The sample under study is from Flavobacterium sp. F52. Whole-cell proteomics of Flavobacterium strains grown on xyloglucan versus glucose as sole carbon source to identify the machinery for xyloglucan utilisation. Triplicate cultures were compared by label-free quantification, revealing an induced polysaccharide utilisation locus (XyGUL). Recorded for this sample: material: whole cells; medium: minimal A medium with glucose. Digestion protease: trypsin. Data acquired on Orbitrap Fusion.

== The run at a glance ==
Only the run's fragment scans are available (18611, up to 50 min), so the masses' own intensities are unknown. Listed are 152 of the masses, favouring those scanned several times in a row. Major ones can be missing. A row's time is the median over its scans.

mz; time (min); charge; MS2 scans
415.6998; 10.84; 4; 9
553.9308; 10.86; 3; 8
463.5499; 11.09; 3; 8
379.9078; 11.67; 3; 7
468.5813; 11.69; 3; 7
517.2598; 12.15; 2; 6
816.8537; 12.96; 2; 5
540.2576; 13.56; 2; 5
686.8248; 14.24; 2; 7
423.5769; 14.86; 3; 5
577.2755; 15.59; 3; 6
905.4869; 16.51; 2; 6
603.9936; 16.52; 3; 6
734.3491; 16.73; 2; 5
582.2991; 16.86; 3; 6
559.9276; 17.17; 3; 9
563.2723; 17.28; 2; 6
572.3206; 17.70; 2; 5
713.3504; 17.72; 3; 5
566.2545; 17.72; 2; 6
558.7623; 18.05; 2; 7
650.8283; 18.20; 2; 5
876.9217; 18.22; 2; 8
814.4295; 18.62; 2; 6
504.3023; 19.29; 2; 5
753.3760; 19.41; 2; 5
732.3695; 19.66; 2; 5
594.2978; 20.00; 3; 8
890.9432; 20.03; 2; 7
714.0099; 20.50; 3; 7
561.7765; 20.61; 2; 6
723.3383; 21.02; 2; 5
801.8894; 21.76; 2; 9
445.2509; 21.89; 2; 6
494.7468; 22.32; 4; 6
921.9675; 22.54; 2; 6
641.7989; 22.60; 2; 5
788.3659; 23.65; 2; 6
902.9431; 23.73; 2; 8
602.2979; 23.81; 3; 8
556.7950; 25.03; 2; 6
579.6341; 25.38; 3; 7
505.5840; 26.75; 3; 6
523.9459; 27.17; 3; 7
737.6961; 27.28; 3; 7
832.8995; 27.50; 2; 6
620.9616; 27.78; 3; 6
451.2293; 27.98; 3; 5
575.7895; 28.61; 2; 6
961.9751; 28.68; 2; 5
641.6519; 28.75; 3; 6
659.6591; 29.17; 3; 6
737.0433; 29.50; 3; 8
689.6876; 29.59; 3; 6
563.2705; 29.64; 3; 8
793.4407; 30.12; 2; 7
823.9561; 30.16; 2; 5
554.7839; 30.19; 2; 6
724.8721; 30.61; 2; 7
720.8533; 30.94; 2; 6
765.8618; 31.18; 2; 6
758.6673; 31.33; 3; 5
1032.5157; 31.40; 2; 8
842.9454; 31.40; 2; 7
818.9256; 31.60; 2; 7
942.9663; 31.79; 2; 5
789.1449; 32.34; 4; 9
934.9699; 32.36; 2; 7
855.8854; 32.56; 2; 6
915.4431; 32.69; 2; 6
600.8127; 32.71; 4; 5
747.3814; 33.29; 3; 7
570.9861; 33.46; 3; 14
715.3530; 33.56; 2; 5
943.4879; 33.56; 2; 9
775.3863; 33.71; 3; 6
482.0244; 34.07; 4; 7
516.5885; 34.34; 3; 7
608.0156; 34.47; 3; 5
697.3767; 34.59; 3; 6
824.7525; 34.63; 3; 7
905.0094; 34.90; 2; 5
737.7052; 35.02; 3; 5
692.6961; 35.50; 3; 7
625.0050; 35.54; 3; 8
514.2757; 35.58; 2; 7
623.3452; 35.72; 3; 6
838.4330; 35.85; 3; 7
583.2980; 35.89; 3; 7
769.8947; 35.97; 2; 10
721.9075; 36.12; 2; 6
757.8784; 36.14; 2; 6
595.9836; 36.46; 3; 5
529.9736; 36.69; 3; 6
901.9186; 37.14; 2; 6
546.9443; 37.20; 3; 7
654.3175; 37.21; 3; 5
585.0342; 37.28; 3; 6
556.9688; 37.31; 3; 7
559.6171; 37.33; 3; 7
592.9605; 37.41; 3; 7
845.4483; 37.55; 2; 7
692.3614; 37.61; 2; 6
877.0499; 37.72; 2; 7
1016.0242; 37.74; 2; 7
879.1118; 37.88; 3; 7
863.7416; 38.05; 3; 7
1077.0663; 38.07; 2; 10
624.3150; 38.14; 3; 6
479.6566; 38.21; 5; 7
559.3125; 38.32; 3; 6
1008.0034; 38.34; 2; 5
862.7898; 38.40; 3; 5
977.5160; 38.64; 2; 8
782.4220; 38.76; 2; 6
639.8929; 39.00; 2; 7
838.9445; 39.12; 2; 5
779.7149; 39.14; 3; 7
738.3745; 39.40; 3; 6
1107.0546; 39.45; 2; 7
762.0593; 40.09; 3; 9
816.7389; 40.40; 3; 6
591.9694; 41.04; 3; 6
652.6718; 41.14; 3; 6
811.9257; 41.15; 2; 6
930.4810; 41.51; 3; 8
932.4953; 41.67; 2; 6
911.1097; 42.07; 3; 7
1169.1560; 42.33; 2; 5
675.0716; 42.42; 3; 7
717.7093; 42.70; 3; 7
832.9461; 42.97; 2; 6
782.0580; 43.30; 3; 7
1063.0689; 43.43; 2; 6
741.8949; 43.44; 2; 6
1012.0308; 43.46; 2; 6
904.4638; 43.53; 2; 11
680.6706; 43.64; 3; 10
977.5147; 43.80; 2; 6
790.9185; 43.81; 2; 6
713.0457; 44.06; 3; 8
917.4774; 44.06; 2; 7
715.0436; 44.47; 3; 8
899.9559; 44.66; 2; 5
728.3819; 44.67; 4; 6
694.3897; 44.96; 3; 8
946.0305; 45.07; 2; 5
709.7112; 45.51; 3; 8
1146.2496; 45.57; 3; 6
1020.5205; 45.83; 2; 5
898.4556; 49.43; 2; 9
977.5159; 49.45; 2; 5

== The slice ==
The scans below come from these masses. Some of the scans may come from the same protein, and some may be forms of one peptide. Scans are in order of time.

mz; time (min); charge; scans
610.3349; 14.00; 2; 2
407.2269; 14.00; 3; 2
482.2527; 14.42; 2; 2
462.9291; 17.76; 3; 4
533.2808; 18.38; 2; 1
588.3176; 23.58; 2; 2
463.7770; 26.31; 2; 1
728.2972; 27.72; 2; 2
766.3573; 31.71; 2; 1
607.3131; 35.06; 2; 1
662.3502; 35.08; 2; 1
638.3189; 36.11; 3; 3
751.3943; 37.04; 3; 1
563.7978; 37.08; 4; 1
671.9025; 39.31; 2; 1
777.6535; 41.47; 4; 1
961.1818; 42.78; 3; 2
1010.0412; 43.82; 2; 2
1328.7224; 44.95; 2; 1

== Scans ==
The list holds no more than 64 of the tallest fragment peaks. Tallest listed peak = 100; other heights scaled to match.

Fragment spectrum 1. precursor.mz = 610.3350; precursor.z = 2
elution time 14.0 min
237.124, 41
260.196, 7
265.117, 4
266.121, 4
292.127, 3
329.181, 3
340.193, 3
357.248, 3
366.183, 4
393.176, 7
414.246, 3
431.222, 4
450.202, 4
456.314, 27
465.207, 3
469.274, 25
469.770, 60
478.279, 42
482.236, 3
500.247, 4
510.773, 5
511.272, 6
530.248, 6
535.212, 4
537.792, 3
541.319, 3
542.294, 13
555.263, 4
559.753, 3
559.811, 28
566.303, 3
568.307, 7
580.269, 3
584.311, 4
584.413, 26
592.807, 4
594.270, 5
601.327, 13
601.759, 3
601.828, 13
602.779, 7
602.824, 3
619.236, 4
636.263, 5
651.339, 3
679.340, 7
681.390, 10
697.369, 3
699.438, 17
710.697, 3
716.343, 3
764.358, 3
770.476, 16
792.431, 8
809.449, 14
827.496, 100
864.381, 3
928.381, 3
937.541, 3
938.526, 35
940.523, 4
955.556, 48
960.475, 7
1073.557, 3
Marked peaks:
a2	237.12
y2	260.20
b2	265.12
internal-YQ	292.13
b3	393.18
y8²⁺	414.25
b4	450.20
y4	456.31
y9-H2O²⁺	469.27
y9-NH3²⁺	469.77
y9²⁺	478.28
y10²⁺	559.81
y5	584.41
precursor-H2O²⁺	601.33
precursor-NH3²⁺	601.83
b6-NH3	619.24
b6	636.26
y6	699.44
b7	764.36
y7	770.48
y8	827.50
y9-H2O	937.54
y9-NH3	938.53
y9	955.56
b9	960.48
b10	1073.56
Matches: {"TYQGADKPVLK": "very strong, 99%"}

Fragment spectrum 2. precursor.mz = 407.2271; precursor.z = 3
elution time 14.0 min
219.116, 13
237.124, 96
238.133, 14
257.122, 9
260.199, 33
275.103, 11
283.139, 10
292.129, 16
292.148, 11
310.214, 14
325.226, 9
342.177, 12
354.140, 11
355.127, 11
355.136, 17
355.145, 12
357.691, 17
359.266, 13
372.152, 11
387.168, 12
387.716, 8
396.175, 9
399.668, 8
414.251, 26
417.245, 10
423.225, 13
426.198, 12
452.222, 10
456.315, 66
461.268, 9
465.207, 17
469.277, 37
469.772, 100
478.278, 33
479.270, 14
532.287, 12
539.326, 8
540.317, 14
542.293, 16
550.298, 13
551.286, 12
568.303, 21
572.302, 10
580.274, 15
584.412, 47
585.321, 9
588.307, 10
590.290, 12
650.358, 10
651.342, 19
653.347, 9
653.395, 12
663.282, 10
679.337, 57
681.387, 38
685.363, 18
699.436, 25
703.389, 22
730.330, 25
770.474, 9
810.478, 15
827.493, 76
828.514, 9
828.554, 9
Same neutral mass as scan 1, in a different charge state and at about the same time. The peaks in common include scan 1's y2, y4, y5, y6, y7, y8, y8²⁺ and y9²⁺.
Marked peaks:
a2	237.12
internal-QGA	257.12
y2	260.20
internal-YQ	292.13
internal-PVL	310.21
y3	359.27
internal-QGAD	372.15
y8²⁺	414.25
y4	456.32
y9-H2O²⁺	469.28
y9-NH3²⁺	469.77
y9²⁺	478.28
y5	584.41
y6	699.44
y7	770.47
y8-NH3	810.48
y8	827.49
Matches: {"TYQGADKPVLK": "very strong, 99%"}

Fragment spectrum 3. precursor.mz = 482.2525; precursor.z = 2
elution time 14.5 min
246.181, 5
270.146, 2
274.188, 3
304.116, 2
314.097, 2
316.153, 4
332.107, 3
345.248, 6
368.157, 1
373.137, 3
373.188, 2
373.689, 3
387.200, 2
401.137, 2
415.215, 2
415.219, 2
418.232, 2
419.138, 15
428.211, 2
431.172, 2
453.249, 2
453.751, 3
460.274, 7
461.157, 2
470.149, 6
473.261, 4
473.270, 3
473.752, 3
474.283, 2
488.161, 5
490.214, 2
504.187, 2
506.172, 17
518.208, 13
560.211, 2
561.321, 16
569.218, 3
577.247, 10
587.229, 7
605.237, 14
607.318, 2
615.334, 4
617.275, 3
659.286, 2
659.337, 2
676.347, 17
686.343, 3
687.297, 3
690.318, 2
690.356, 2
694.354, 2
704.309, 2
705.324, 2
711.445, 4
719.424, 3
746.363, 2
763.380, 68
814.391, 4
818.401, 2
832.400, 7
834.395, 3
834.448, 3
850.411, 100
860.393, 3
Marked peaks:
y2	246.18
b3-H2O	270.15
internal-DTD-H2O	314.10
internal-DTD	332.11
y3	345.25
y7-H2O²⁺	373.19
internal-TDVV	415.22
internal-SDTD	419.14
internal-DTDV	431.17
y4	460.27
y5	561.32
y6	676.35
y7	763.38
y8-H2O	832.40
y8	850.41
Matches: {"LSSDTDVVK": "very strong, 99%"}

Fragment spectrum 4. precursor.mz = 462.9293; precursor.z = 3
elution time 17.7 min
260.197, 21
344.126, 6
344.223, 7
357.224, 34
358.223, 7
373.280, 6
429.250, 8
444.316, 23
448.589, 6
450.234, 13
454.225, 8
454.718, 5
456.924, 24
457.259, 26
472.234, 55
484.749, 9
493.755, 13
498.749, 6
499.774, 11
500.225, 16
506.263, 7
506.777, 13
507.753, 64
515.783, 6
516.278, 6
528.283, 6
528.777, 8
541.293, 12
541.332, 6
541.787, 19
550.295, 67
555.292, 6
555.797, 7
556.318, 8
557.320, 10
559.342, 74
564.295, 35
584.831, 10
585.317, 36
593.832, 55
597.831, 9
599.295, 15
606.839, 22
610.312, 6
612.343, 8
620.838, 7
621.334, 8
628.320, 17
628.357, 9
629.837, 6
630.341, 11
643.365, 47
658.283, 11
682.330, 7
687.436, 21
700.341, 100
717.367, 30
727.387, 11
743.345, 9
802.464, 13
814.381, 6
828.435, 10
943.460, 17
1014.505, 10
Marked peaks:
y2	260.20
internal-PMD	344.13
y6²⁺	344.22
b3	357.22
y3	373.28
y4	444.32
precursor-H2O³⁺	456.92
precursor-NH3³⁺	457.26
b8²⁺	472.23
b9-H2O²⁺	498.75
internal-RPMD	500.23
y9-H2O²⁺	506.78
b9²⁺	507.75
y9²⁺	515.78
y5-H2O	541.33
b10-H2O²⁺	555.29
b10-H2O²⁺ isotope	555.80
a5	557.32
y5	559.34
b10²⁺	564.30
y10-H2O²⁺	584.83
b5	585.32
y10²⁺	593.83
b11²⁺	620.84
b11²⁺ isotope	621.33
y11²⁺	643.37
internal-PMDKDA	658.28
b6-H2O	682.33
y6	687.44
b6	700.34
y7	802.46
b7	828.44
b8	943.46
b9	1014.51
Matches: {"TVRPMDKDAILK": "very strong, 99%"}

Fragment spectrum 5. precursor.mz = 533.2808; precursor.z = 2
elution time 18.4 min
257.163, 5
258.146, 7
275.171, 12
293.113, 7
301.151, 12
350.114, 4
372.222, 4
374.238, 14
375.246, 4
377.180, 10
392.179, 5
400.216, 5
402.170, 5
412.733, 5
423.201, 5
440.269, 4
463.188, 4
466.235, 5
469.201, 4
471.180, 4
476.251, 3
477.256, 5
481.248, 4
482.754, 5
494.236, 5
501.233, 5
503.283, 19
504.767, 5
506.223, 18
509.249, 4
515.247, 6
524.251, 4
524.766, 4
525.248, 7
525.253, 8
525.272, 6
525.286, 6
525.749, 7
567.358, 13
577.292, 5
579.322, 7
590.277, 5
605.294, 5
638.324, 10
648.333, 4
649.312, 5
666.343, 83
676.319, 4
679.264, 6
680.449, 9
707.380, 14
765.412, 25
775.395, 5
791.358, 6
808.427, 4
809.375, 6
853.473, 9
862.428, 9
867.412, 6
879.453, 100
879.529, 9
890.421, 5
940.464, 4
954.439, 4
Marked peaks:
y2-NH3	258.15
y2	275.17
internal-YE	293.11
b3	301.15
a4	372.22
y3	374.24
internal-NVY	377.18
internal-VYE	392.18
b4	400.22
internal-VNVY	476.25
y8-NH3²⁺	481.25
y4	503.28
internal-NVYE	506.22
precursor-NH3²⁺	524.77
y5-H2O	648.33
y5-NH3	649.31
y5	666.34
y6	765.41
y7-NH3	862.43
y7	879.45
Matches: {"SVNVYEVQK": "very strong, 99%"}

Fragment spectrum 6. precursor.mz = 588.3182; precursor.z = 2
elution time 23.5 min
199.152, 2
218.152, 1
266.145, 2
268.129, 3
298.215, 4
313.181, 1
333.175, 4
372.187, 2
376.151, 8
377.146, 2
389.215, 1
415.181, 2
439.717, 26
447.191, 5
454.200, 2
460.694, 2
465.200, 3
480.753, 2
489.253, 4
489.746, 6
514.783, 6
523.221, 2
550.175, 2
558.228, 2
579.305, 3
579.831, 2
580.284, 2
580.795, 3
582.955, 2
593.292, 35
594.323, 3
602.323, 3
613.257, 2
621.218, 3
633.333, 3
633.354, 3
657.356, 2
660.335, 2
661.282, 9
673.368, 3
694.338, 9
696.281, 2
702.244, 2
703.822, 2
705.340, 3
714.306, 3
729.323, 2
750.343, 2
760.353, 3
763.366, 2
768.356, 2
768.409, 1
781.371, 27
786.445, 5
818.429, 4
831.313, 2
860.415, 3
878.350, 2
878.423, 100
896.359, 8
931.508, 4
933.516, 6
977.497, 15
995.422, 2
Marked peaks:
y2	218.15
b3	298.22
y3	333.18
internal-PYD	376.15
y8²⁺	439.72
internal-PYDA	447.19
y9²⁺	489.25
precursor-H2O²⁺	579.31
y5	593.29
internal-PSTPYD	661.28
y6	694.34
y7-H2O	763.37
y7	781.37
y8-H2O	860.42
y8	878.42
y9	977.50
Matches: {"VVVPSTPYDAK": "very strong, 99%"}

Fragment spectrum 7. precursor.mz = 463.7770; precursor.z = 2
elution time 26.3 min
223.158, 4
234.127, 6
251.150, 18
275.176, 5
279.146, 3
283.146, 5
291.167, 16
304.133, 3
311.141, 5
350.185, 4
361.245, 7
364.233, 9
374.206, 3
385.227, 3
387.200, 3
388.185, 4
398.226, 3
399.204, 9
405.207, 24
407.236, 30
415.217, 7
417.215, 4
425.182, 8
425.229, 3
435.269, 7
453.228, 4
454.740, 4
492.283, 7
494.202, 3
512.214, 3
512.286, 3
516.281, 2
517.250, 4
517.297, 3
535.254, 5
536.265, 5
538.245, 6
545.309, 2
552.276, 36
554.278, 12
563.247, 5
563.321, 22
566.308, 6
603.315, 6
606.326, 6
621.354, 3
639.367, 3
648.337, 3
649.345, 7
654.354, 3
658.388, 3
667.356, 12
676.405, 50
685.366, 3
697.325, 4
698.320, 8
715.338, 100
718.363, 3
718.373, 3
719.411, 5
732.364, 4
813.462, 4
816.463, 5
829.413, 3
Marked peaks:
a2	223.16
b2	251.15
internal-AMT	304.13
y3	361.25
b3	364.23
y7-H2O²⁺	398.23
y7²⁺	407.24
internal-LAMT	417.22
b4	435.27
internal-HLAM	453.23
y4	492.28
y5-H2O	545.31
y5	563.32
b5	566.31
a6	639.37
b6-H2O	649.35
y6-H2O	658.39
b6	667.36
y6	676.41
y7	813.46
Matches: {"LHLAMTLK": "very strong, 99%"}

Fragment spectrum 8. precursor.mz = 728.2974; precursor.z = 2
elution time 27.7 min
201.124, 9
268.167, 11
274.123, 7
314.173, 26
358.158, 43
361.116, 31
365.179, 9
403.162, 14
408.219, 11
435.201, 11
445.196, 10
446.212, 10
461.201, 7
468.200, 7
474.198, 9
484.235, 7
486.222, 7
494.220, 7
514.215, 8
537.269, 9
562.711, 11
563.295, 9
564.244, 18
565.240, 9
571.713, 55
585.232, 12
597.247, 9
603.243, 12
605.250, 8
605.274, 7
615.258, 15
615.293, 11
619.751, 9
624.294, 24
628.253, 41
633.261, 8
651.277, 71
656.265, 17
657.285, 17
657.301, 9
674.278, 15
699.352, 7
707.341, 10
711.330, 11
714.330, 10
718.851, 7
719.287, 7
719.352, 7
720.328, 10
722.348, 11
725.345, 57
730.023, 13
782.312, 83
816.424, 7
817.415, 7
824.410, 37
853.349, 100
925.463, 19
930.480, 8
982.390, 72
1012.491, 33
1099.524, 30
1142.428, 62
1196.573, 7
Marked peaks:
internal-IC[Carbamidomethyl]	274.12
b3	314.17
internal-C[Carbamidomethyl]EA	361.12
internal-IC[Carbamidomethyl]E	403.16
y3	435.20
b4	474.20
y9-H2O²⁺	562.71
y4	564.24
y9²⁺	571.71
b5-H2O	585.23
b5	603.24
y10-NH3²⁺	619.75
y10²⁺	628.25
y5-H2O	633.26
y5	651.28
b6-H2O	656.27
b6	674.28
precursor-H2O²⁺	719.29
y6	782.31
y7	853.35
y8	982.39
y9	1142.43
Matches: {"EAIC[Carbamidomethyl]EAMSEEMR": "very strong, 99%"}
Further peaks fit a co-eluting peptide: DIESSTVTSEFGGK, 2+, precursor 728.84. Ions: b3 358.16, y4 408.22, y6 624.29, y7 725.35, y8 824.41, y9 925.46, y10 1012.49, y11 1099.52

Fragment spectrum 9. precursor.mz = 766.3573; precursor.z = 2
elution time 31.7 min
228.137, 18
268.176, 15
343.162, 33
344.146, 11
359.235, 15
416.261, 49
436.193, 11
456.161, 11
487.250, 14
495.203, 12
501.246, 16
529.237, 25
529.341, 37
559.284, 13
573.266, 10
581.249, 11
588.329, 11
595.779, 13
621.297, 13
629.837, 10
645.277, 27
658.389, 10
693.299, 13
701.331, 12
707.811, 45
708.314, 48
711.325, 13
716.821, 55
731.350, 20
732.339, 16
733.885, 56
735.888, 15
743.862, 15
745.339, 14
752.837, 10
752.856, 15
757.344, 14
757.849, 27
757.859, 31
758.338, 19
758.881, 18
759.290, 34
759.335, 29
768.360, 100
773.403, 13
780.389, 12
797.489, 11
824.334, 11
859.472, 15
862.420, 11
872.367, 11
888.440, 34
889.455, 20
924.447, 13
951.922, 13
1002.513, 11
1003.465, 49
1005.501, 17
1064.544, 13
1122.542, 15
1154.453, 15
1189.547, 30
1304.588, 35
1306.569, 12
Marked peaks:
b2	228.14
b3	343.16
y3	359.24
y4	416.26
a4	501.25
b4	529.24
y5	529.34
y6	658.39
y12-H2O²⁺	707.81
y12-NH3²⁺	708.31
y12²⁺	716.82
precursor-H2O²⁺	757.34
precursor-NH3²⁺	757.85
b6	759.29
y7	773.40
y8	888.44
y9	1003.47
y10	1189.55
y11	1304.59
Matches: {"VQDWN[Deamidated]DDEIGAIR": "very strong, 99%"}

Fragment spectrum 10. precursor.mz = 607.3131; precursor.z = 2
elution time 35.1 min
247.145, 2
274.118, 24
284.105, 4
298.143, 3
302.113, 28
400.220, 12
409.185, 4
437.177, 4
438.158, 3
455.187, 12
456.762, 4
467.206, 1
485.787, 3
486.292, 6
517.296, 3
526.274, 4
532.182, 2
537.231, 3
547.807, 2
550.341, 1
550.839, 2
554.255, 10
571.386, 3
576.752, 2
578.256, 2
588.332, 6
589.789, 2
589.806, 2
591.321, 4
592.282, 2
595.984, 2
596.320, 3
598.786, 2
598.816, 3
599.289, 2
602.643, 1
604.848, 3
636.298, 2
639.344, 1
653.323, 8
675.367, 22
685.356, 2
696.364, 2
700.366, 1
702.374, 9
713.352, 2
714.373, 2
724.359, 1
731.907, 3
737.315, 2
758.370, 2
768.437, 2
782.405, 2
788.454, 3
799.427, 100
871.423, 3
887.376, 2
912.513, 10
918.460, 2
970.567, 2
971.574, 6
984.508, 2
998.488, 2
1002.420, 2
Marked peaks:
a2	274.12
b2-H2O	284.11
b2	302.11
y8²⁺	400.22
internal-PNAGD	455.19
y9²⁺	456.76
y5	517.30
internal-PNAGDV	554.26
y6	588.33
y7-NH3	685.36
y7	702.37
b7-NH3	737.32
y8-NH3	782.41
y8	799.43
y9	912.51
Matches: {"DWLPNAGDVVK": "very strong, 99%"}

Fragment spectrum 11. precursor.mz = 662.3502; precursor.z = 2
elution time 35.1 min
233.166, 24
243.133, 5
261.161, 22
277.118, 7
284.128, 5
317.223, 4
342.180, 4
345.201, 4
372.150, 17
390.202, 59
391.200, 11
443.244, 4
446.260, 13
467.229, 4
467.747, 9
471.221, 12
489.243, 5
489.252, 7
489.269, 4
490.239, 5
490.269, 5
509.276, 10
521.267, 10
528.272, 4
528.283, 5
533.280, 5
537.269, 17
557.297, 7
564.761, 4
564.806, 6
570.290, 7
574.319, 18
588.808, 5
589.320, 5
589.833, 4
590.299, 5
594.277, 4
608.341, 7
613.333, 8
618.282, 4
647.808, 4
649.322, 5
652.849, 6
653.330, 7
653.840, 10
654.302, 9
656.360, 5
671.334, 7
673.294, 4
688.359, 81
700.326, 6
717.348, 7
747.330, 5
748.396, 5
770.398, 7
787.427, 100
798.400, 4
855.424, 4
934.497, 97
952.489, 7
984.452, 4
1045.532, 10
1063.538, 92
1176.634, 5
Marked peaks:
a2	233.17
internal-LE	243.13
b2	261.16
internal-EF	277.12
internal-NQE	372.15
b3	390.20
y4	446.26
y8²⁺	467.75
internal-VNQE	471.22
internal-FVNQ	489.24
internal-LEFV	489.27
a4	509.28
b4	537.27
y5-NH3	557.30
y5	574.32
y10²⁺	588.81
precursor-NH3²⁺	653.84
y6-NH3	671.33
y6	688.36
y7-NH3	770.40
y7	787.43
y8	934.50
y9-H2O	1045.53
y9	1063.54
y10	1176.63
Matches: {"FLEFVNQEVAK": "very strong, 99%"}

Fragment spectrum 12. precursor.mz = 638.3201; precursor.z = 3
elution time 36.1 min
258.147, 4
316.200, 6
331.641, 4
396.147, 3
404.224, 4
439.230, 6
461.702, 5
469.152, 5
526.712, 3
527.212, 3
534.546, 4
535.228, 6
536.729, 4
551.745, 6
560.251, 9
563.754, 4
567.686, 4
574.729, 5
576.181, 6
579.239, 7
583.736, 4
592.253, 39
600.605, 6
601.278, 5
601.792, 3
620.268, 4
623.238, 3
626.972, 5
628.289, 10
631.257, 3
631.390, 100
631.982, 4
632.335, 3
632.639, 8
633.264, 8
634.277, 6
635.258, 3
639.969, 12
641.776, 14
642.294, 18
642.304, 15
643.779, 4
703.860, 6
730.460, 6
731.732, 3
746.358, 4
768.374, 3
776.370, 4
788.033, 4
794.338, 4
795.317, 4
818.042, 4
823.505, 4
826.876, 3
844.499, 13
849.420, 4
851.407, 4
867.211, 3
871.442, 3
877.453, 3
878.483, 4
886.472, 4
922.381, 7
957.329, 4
Marked peaks:
y5²⁺	316.20
b5-H2O²⁺	331.64
y3-NH3	404.22
b8²⁺	461.70
b9-NH3²⁺	526.71
b9-NH3²⁺ isotope	527.21
b9²⁺	535.23
b4	579.24
b10-NH3²⁺	583.74
b10²⁺	592.25
y5	631.39
precursor-NH3³⁺	632.64
b11-NH3²⁺	633.26
b11²⁺	641.78
y6	730.46
b7	794.34
y7	844.50
b8	922.38
Matches: {"M[Oxidation]RQM[Oxidation]TGGQFNVPIVFR": "strong, 90%"}

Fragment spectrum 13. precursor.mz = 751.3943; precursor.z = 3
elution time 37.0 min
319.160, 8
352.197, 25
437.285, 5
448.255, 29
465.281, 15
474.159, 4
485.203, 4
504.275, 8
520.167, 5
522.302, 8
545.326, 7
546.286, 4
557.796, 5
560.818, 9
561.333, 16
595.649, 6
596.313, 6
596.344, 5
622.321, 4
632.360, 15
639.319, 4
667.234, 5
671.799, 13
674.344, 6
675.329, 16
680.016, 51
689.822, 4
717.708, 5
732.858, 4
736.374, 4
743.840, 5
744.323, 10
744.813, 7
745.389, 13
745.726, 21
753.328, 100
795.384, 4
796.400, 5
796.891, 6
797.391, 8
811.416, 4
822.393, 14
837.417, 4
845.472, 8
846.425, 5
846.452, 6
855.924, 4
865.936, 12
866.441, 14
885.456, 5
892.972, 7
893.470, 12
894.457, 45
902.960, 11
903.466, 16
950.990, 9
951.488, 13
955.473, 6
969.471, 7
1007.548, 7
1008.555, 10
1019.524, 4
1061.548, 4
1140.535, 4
Marked peaks:
b3	352.20
a4	437.29
y4	448.26
b4	465.28
b5	522.30
y10²⁺	557.80
y5	561.33
y11²⁺	622.32
y19³⁺	680.02
y20³⁺	717.71
precursor-H2O³⁺	745.39
precursor-NH3³⁺	745.73
b15²⁺	796.89
b15²⁺ isotope	797.39
b16-H2O²⁺	837.42
b16²⁺	846.43
y16²⁺	865.94
y16²⁺ isotope	866.44
y17-H2O²⁺	885.46
y17²⁺	894.46
b17²⁺	902.96
b17²⁺ isotope	903.47
y18²⁺	950.99
b18²⁺	951.49
y19²⁺	1019.52
Matches: {"TLHLGPYVGAETDHTVIPFGK": "very strong, 99%"}

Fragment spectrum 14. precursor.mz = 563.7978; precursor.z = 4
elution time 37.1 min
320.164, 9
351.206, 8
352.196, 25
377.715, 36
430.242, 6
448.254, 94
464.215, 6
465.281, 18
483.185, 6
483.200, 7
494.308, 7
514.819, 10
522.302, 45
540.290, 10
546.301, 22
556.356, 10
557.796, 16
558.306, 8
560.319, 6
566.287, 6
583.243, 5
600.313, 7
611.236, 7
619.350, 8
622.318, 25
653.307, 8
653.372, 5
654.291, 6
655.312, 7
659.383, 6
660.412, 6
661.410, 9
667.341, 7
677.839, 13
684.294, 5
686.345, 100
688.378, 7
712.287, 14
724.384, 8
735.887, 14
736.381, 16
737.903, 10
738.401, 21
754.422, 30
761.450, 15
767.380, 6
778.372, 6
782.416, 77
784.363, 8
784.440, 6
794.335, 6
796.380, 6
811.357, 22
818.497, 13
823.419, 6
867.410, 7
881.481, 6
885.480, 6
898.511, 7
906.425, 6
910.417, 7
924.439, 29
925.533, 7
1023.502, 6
Same neutral mass as scan 13, at another charge and at about the same time. Recurring here: that scan's b3, b4, b5, y4, y10²⁺ and y11²⁺.
Marked peaks:
y3	351.21
b3	352.20
y4-H2O	430.24
y4	448.25
b4	465.28
internal-ETDH	483.19
a5	494.31
b5	522.30
y10²⁺	557.80
b6	619.35
y11²⁺	622.32
y6	660.41
b13²⁺	677.84
y13²⁺	686.35
y14²⁺	735.89
a7	754.42
y7	761.45
b7	782.42
b8	881.48
y8	898.51
Matches: {"TLHLGPYVGAETDHTVIPFGK": "very strong, 99%"}

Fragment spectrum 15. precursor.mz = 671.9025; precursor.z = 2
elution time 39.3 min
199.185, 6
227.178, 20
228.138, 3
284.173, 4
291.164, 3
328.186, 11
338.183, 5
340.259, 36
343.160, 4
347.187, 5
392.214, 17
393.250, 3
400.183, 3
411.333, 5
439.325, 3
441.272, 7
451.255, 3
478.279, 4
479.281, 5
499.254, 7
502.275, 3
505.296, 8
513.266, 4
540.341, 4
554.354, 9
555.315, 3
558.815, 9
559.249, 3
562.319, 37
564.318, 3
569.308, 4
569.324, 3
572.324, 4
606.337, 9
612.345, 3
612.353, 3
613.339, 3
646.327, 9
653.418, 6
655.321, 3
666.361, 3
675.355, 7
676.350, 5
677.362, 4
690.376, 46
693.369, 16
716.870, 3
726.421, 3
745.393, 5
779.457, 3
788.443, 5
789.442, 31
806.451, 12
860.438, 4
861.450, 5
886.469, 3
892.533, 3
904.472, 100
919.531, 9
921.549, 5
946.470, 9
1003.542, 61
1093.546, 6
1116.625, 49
Marked peaks:
b2	227.18
y3	291.16
internal-LVD	328.19
b3	340.26
internal-DVQ	343.16
y4	392.21
internal-DVQG	400.18
a4	411.33
b4	439.33
internal-ILVD	441.27
y10²⁺	502.28
y5	505.30
b5	554.35
y11²⁺	558.82
y6	562.32
b6	653.42
y7	690.38
y8	789.44
y9-H2O	886.47
y9	904.47
y10	1003.54
y11	1116.63
Matches: {"LILVDVQGITGSK": "weak, 50%", "LILVDVQGLTGSK": "weak, 50%"}
Leucine and isoleucine cannot be told apart here.
Further peaks fit a co-eluting peptide: HVGAIQSLLFSNVSFQHK, 3+, precursor 671.36. Ions: y2 284.17, b5 478.28, b6 606.34, y5 646.33, b7 693.37, y6 745.39, b8 806.45, b9 919.53, y8 946.47, y9 1093.55

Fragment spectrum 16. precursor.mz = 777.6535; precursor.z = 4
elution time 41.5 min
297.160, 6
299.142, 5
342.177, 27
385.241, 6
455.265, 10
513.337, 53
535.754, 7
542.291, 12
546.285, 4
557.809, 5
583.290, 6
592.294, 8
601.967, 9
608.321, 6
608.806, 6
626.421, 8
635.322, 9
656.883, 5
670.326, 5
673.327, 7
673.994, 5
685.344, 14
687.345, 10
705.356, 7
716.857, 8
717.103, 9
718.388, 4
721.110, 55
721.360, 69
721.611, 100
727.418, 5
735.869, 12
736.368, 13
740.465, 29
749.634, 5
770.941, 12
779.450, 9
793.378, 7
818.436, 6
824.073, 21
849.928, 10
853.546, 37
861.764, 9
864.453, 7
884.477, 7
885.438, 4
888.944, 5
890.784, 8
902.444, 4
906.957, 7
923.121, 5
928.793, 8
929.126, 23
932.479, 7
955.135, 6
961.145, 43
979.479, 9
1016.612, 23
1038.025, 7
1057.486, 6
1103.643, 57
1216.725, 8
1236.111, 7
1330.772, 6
Marked peaks:
y12²⁺	685.34
y13²⁺	735.87
y13²⁺ isotope	736.37
y14²⁺	793.38
y21³⁺	824.07
y15²⁺	849.93
y22³⁺	861.76
y7	864.45
y23³⁺	890.78
y8	979.48
Matches: {"VIPQSLPYHFNIIDTPGHVDFTVEVNR": "strong, 90%"}

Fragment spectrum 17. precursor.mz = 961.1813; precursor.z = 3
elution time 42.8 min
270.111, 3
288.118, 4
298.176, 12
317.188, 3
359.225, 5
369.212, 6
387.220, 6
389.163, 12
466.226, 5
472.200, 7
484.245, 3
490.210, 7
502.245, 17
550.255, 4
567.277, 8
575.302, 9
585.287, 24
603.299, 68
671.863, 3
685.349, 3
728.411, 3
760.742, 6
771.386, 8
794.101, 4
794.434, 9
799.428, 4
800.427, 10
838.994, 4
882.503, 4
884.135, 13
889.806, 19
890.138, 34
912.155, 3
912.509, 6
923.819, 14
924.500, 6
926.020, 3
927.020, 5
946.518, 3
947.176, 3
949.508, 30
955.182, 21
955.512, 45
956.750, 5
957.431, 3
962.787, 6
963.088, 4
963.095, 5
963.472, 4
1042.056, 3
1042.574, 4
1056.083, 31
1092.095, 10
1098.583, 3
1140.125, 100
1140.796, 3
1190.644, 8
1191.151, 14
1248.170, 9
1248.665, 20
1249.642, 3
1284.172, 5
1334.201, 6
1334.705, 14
Marked peaks:
internal-TAD	288.12
b3-H2O	298.18
a4	359.23
b4-H2O	369.21
b4	387.22
internal-TTAD	389.16
b5-H2O	484.25
b5	502.25
a6	575.30
b6-H2O	585.29
b6	603.30
y7-NH3	685.35
b8	771.39
y8	799.43
y16²⁺	882.50
y25³⁺	889.81
y25³⁺ isotope	890.14
y9	912.51
y17²⁺	926.02
precursor-H2O³⁺	955.18
precursor-NH3³⁺	955.51
b19²⁺	1042.06
y19²⁺	1056.08
y10	1098.58
y21²⁺	1140.13
y22²⁺	1190.64
y22²⁺ isotope	1191.15
y23²⁺	1248.17
y23²⁺ isotope	1248.67
y25²⁺	1334.20
y25²⁺ isotope	1334.71
Matches: {"ITTADTPAPYSPVLLKDWLPNAGDVVK": "strong, 90%"}

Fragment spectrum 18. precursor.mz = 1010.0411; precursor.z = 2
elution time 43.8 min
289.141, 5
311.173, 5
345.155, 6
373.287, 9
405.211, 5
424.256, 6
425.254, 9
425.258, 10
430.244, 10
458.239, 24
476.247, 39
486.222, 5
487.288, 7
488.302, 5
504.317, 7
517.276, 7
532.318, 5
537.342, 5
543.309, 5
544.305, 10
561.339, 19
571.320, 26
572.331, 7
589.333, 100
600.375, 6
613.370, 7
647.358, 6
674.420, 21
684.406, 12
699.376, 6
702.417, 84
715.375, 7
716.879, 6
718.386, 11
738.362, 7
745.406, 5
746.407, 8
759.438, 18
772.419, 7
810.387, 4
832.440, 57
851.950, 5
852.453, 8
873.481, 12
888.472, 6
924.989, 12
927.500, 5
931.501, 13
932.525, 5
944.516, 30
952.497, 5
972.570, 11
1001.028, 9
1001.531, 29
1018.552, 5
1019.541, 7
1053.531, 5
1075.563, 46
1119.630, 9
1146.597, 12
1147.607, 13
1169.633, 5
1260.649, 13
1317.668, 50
Marked peaks:
y3	373.29
b4	405.21
b5-H2O	458.24
b5	476.25
y4	488.30
a6	561.34
b6-H2O	571.32
b6	589.33
a7	674.42
b7-H2O	684.41
b7	702.42
y6	745.41
b8	759.44
y15²⁺	772.42
y7	832.44
b9	873.48
y18²⁺	924.99
b10-NH3	927.50
y8	931.50
b10	944.52
precursor-H2O²⁺	1001.03
b11	1001.53
y9	1018.55
y10	1075.56
y11	1146.60
y11 isotope	1147.61
b13-H2O	1169.63
y12	1260.65
y13	1317.67
Matches: {"GIFSAILGNAGSVSQEDLIK": "very strong, 99%"}

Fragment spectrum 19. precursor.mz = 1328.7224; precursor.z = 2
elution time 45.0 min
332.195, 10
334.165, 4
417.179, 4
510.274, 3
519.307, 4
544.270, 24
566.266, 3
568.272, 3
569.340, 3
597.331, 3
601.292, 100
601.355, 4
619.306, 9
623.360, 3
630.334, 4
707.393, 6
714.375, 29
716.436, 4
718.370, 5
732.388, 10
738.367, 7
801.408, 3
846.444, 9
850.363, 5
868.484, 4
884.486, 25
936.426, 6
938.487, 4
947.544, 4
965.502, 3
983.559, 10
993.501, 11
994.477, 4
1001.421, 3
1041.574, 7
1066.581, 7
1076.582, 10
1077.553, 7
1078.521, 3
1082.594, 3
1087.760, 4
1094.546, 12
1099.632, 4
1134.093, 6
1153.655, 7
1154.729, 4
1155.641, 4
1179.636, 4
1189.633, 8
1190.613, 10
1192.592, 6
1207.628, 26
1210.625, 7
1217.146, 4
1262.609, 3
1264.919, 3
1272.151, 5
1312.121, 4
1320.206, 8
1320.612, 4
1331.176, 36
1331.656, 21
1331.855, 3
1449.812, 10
Marked peaks:
y4	332.20
y6	544.27
y7	601.29
b5	619.31
y8	714.38
b6	732.39
b7	846.44
y10	884.49
a8	965.50
y11	983.56
b8	993.50
y22²⁺	1076.58
b9	1094.55
y23²⁺	1134.09
y13	1153.66
a10	1179.64
b10-H2O	1189.63
b10-NH3	1190.61
b10	1207.63
precursor-NH3²⁺	1320.21
y16	1449.81
Matches: {"LLYDNLNFTLPQAGIVGIIGPN[Deamidated]GAGK": "very weak, 30%"}

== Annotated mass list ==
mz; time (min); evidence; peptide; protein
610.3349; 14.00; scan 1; TYQGADKPVLK; Energy-dependent translational throttle protein EttA (A0AAC9D7M5)
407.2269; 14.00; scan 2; TYQGADKPVLK; Energy-dependent translational throttle protein EttA (A0AAC9D7M5)
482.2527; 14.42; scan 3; LSSDTDVVK; -
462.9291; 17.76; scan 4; TVRPMDKDAILK; pdhB
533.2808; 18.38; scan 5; SVNVYEVQK; DUF1696 domain-containing protein (A0A444VSY8)
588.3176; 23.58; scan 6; VVVPSTPYDAK; pdhB
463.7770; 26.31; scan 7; LHLAMTLK; Energy-dependent translational throttle protein EttA (A0AAC9D7M5)
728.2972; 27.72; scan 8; EAIC[Carbamidomethyl]EAMSEEMR; pdhB
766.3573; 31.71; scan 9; VQDWN[Deamidated]DDEIGAIR; rpsM
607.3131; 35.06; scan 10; DWLPNAGDVVK; pdhB
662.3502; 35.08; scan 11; FLEFVNQEVAK; GAF domain-containing protein (A0A444W326)
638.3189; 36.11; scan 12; M[Oxidation]RQM[Oxidation]TGGQFNVPIVFR; pdhB
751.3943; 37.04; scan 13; TLHLGPYVGAETDHTVIPFGK; GAF domain-containing protein (A0A444W326)
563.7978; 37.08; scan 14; TLHLGPYVGAETDHTVIPFGK; GAF domain-containing protein (A0A444W326)
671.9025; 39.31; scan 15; LILVDVQGITGSK (I or L uncertain); DUF1696 domain-containing protein (A0A444VSY8)
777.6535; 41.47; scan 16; VIPQSLPYHFNIIDTPGHVDFTVEVNR; -
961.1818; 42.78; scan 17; ITTADTPAPYSPVLLKDWLPNAGDVVK; pdhB
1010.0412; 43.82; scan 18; GIFSAILGNAGSVSQEDLIK; DUF1696 domain-containing protein (A0A444VSY8)
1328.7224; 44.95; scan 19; LLYDNLNFTLPQAGIVGIIGPN[Deamidated]GAGK (only a guess); Energy-dependent translational throttle protein EttA (A0AAC9D7M5), if the peptide is right

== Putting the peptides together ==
- Scans 1, 2 and 7: 2 peptides of Energy-dependent translational throttle protein EttA (yjjK_2, A0AAC9D7M5, Flavobacterium anhuiense). These scans cover residues 17-27 and 462-469 of its 563 residues. Scan 19 may belong here too.
- Scans 4, 6, 8, 10, 12 and 17: 6 peptides of Pyruvate dehydrogenase E1 component beta subunit (pdhB, A0A1G5AXS6, Flavobacterium anhuiense). These scans cover residues 8-19, 101-116, 145-155, 237-248 and 291-317 of its 325 residues.
- Scans 5, 15 and 18: 3 peptides of DUF1696 domain-containing protein (NU08_4234, A0A444VSY8, Flavobacterium anhuiense). These scans cover residues 2-21, 51-63 and 110-118 of its 126 residues.
- Scans 11, 13 and 14: 2 peptides of GAF domain-containing protein (NU08_1046, A0A444W326, Flavobacterium anhuiense). These scans cover residues 53-73 and 139-149 of its 151 residues.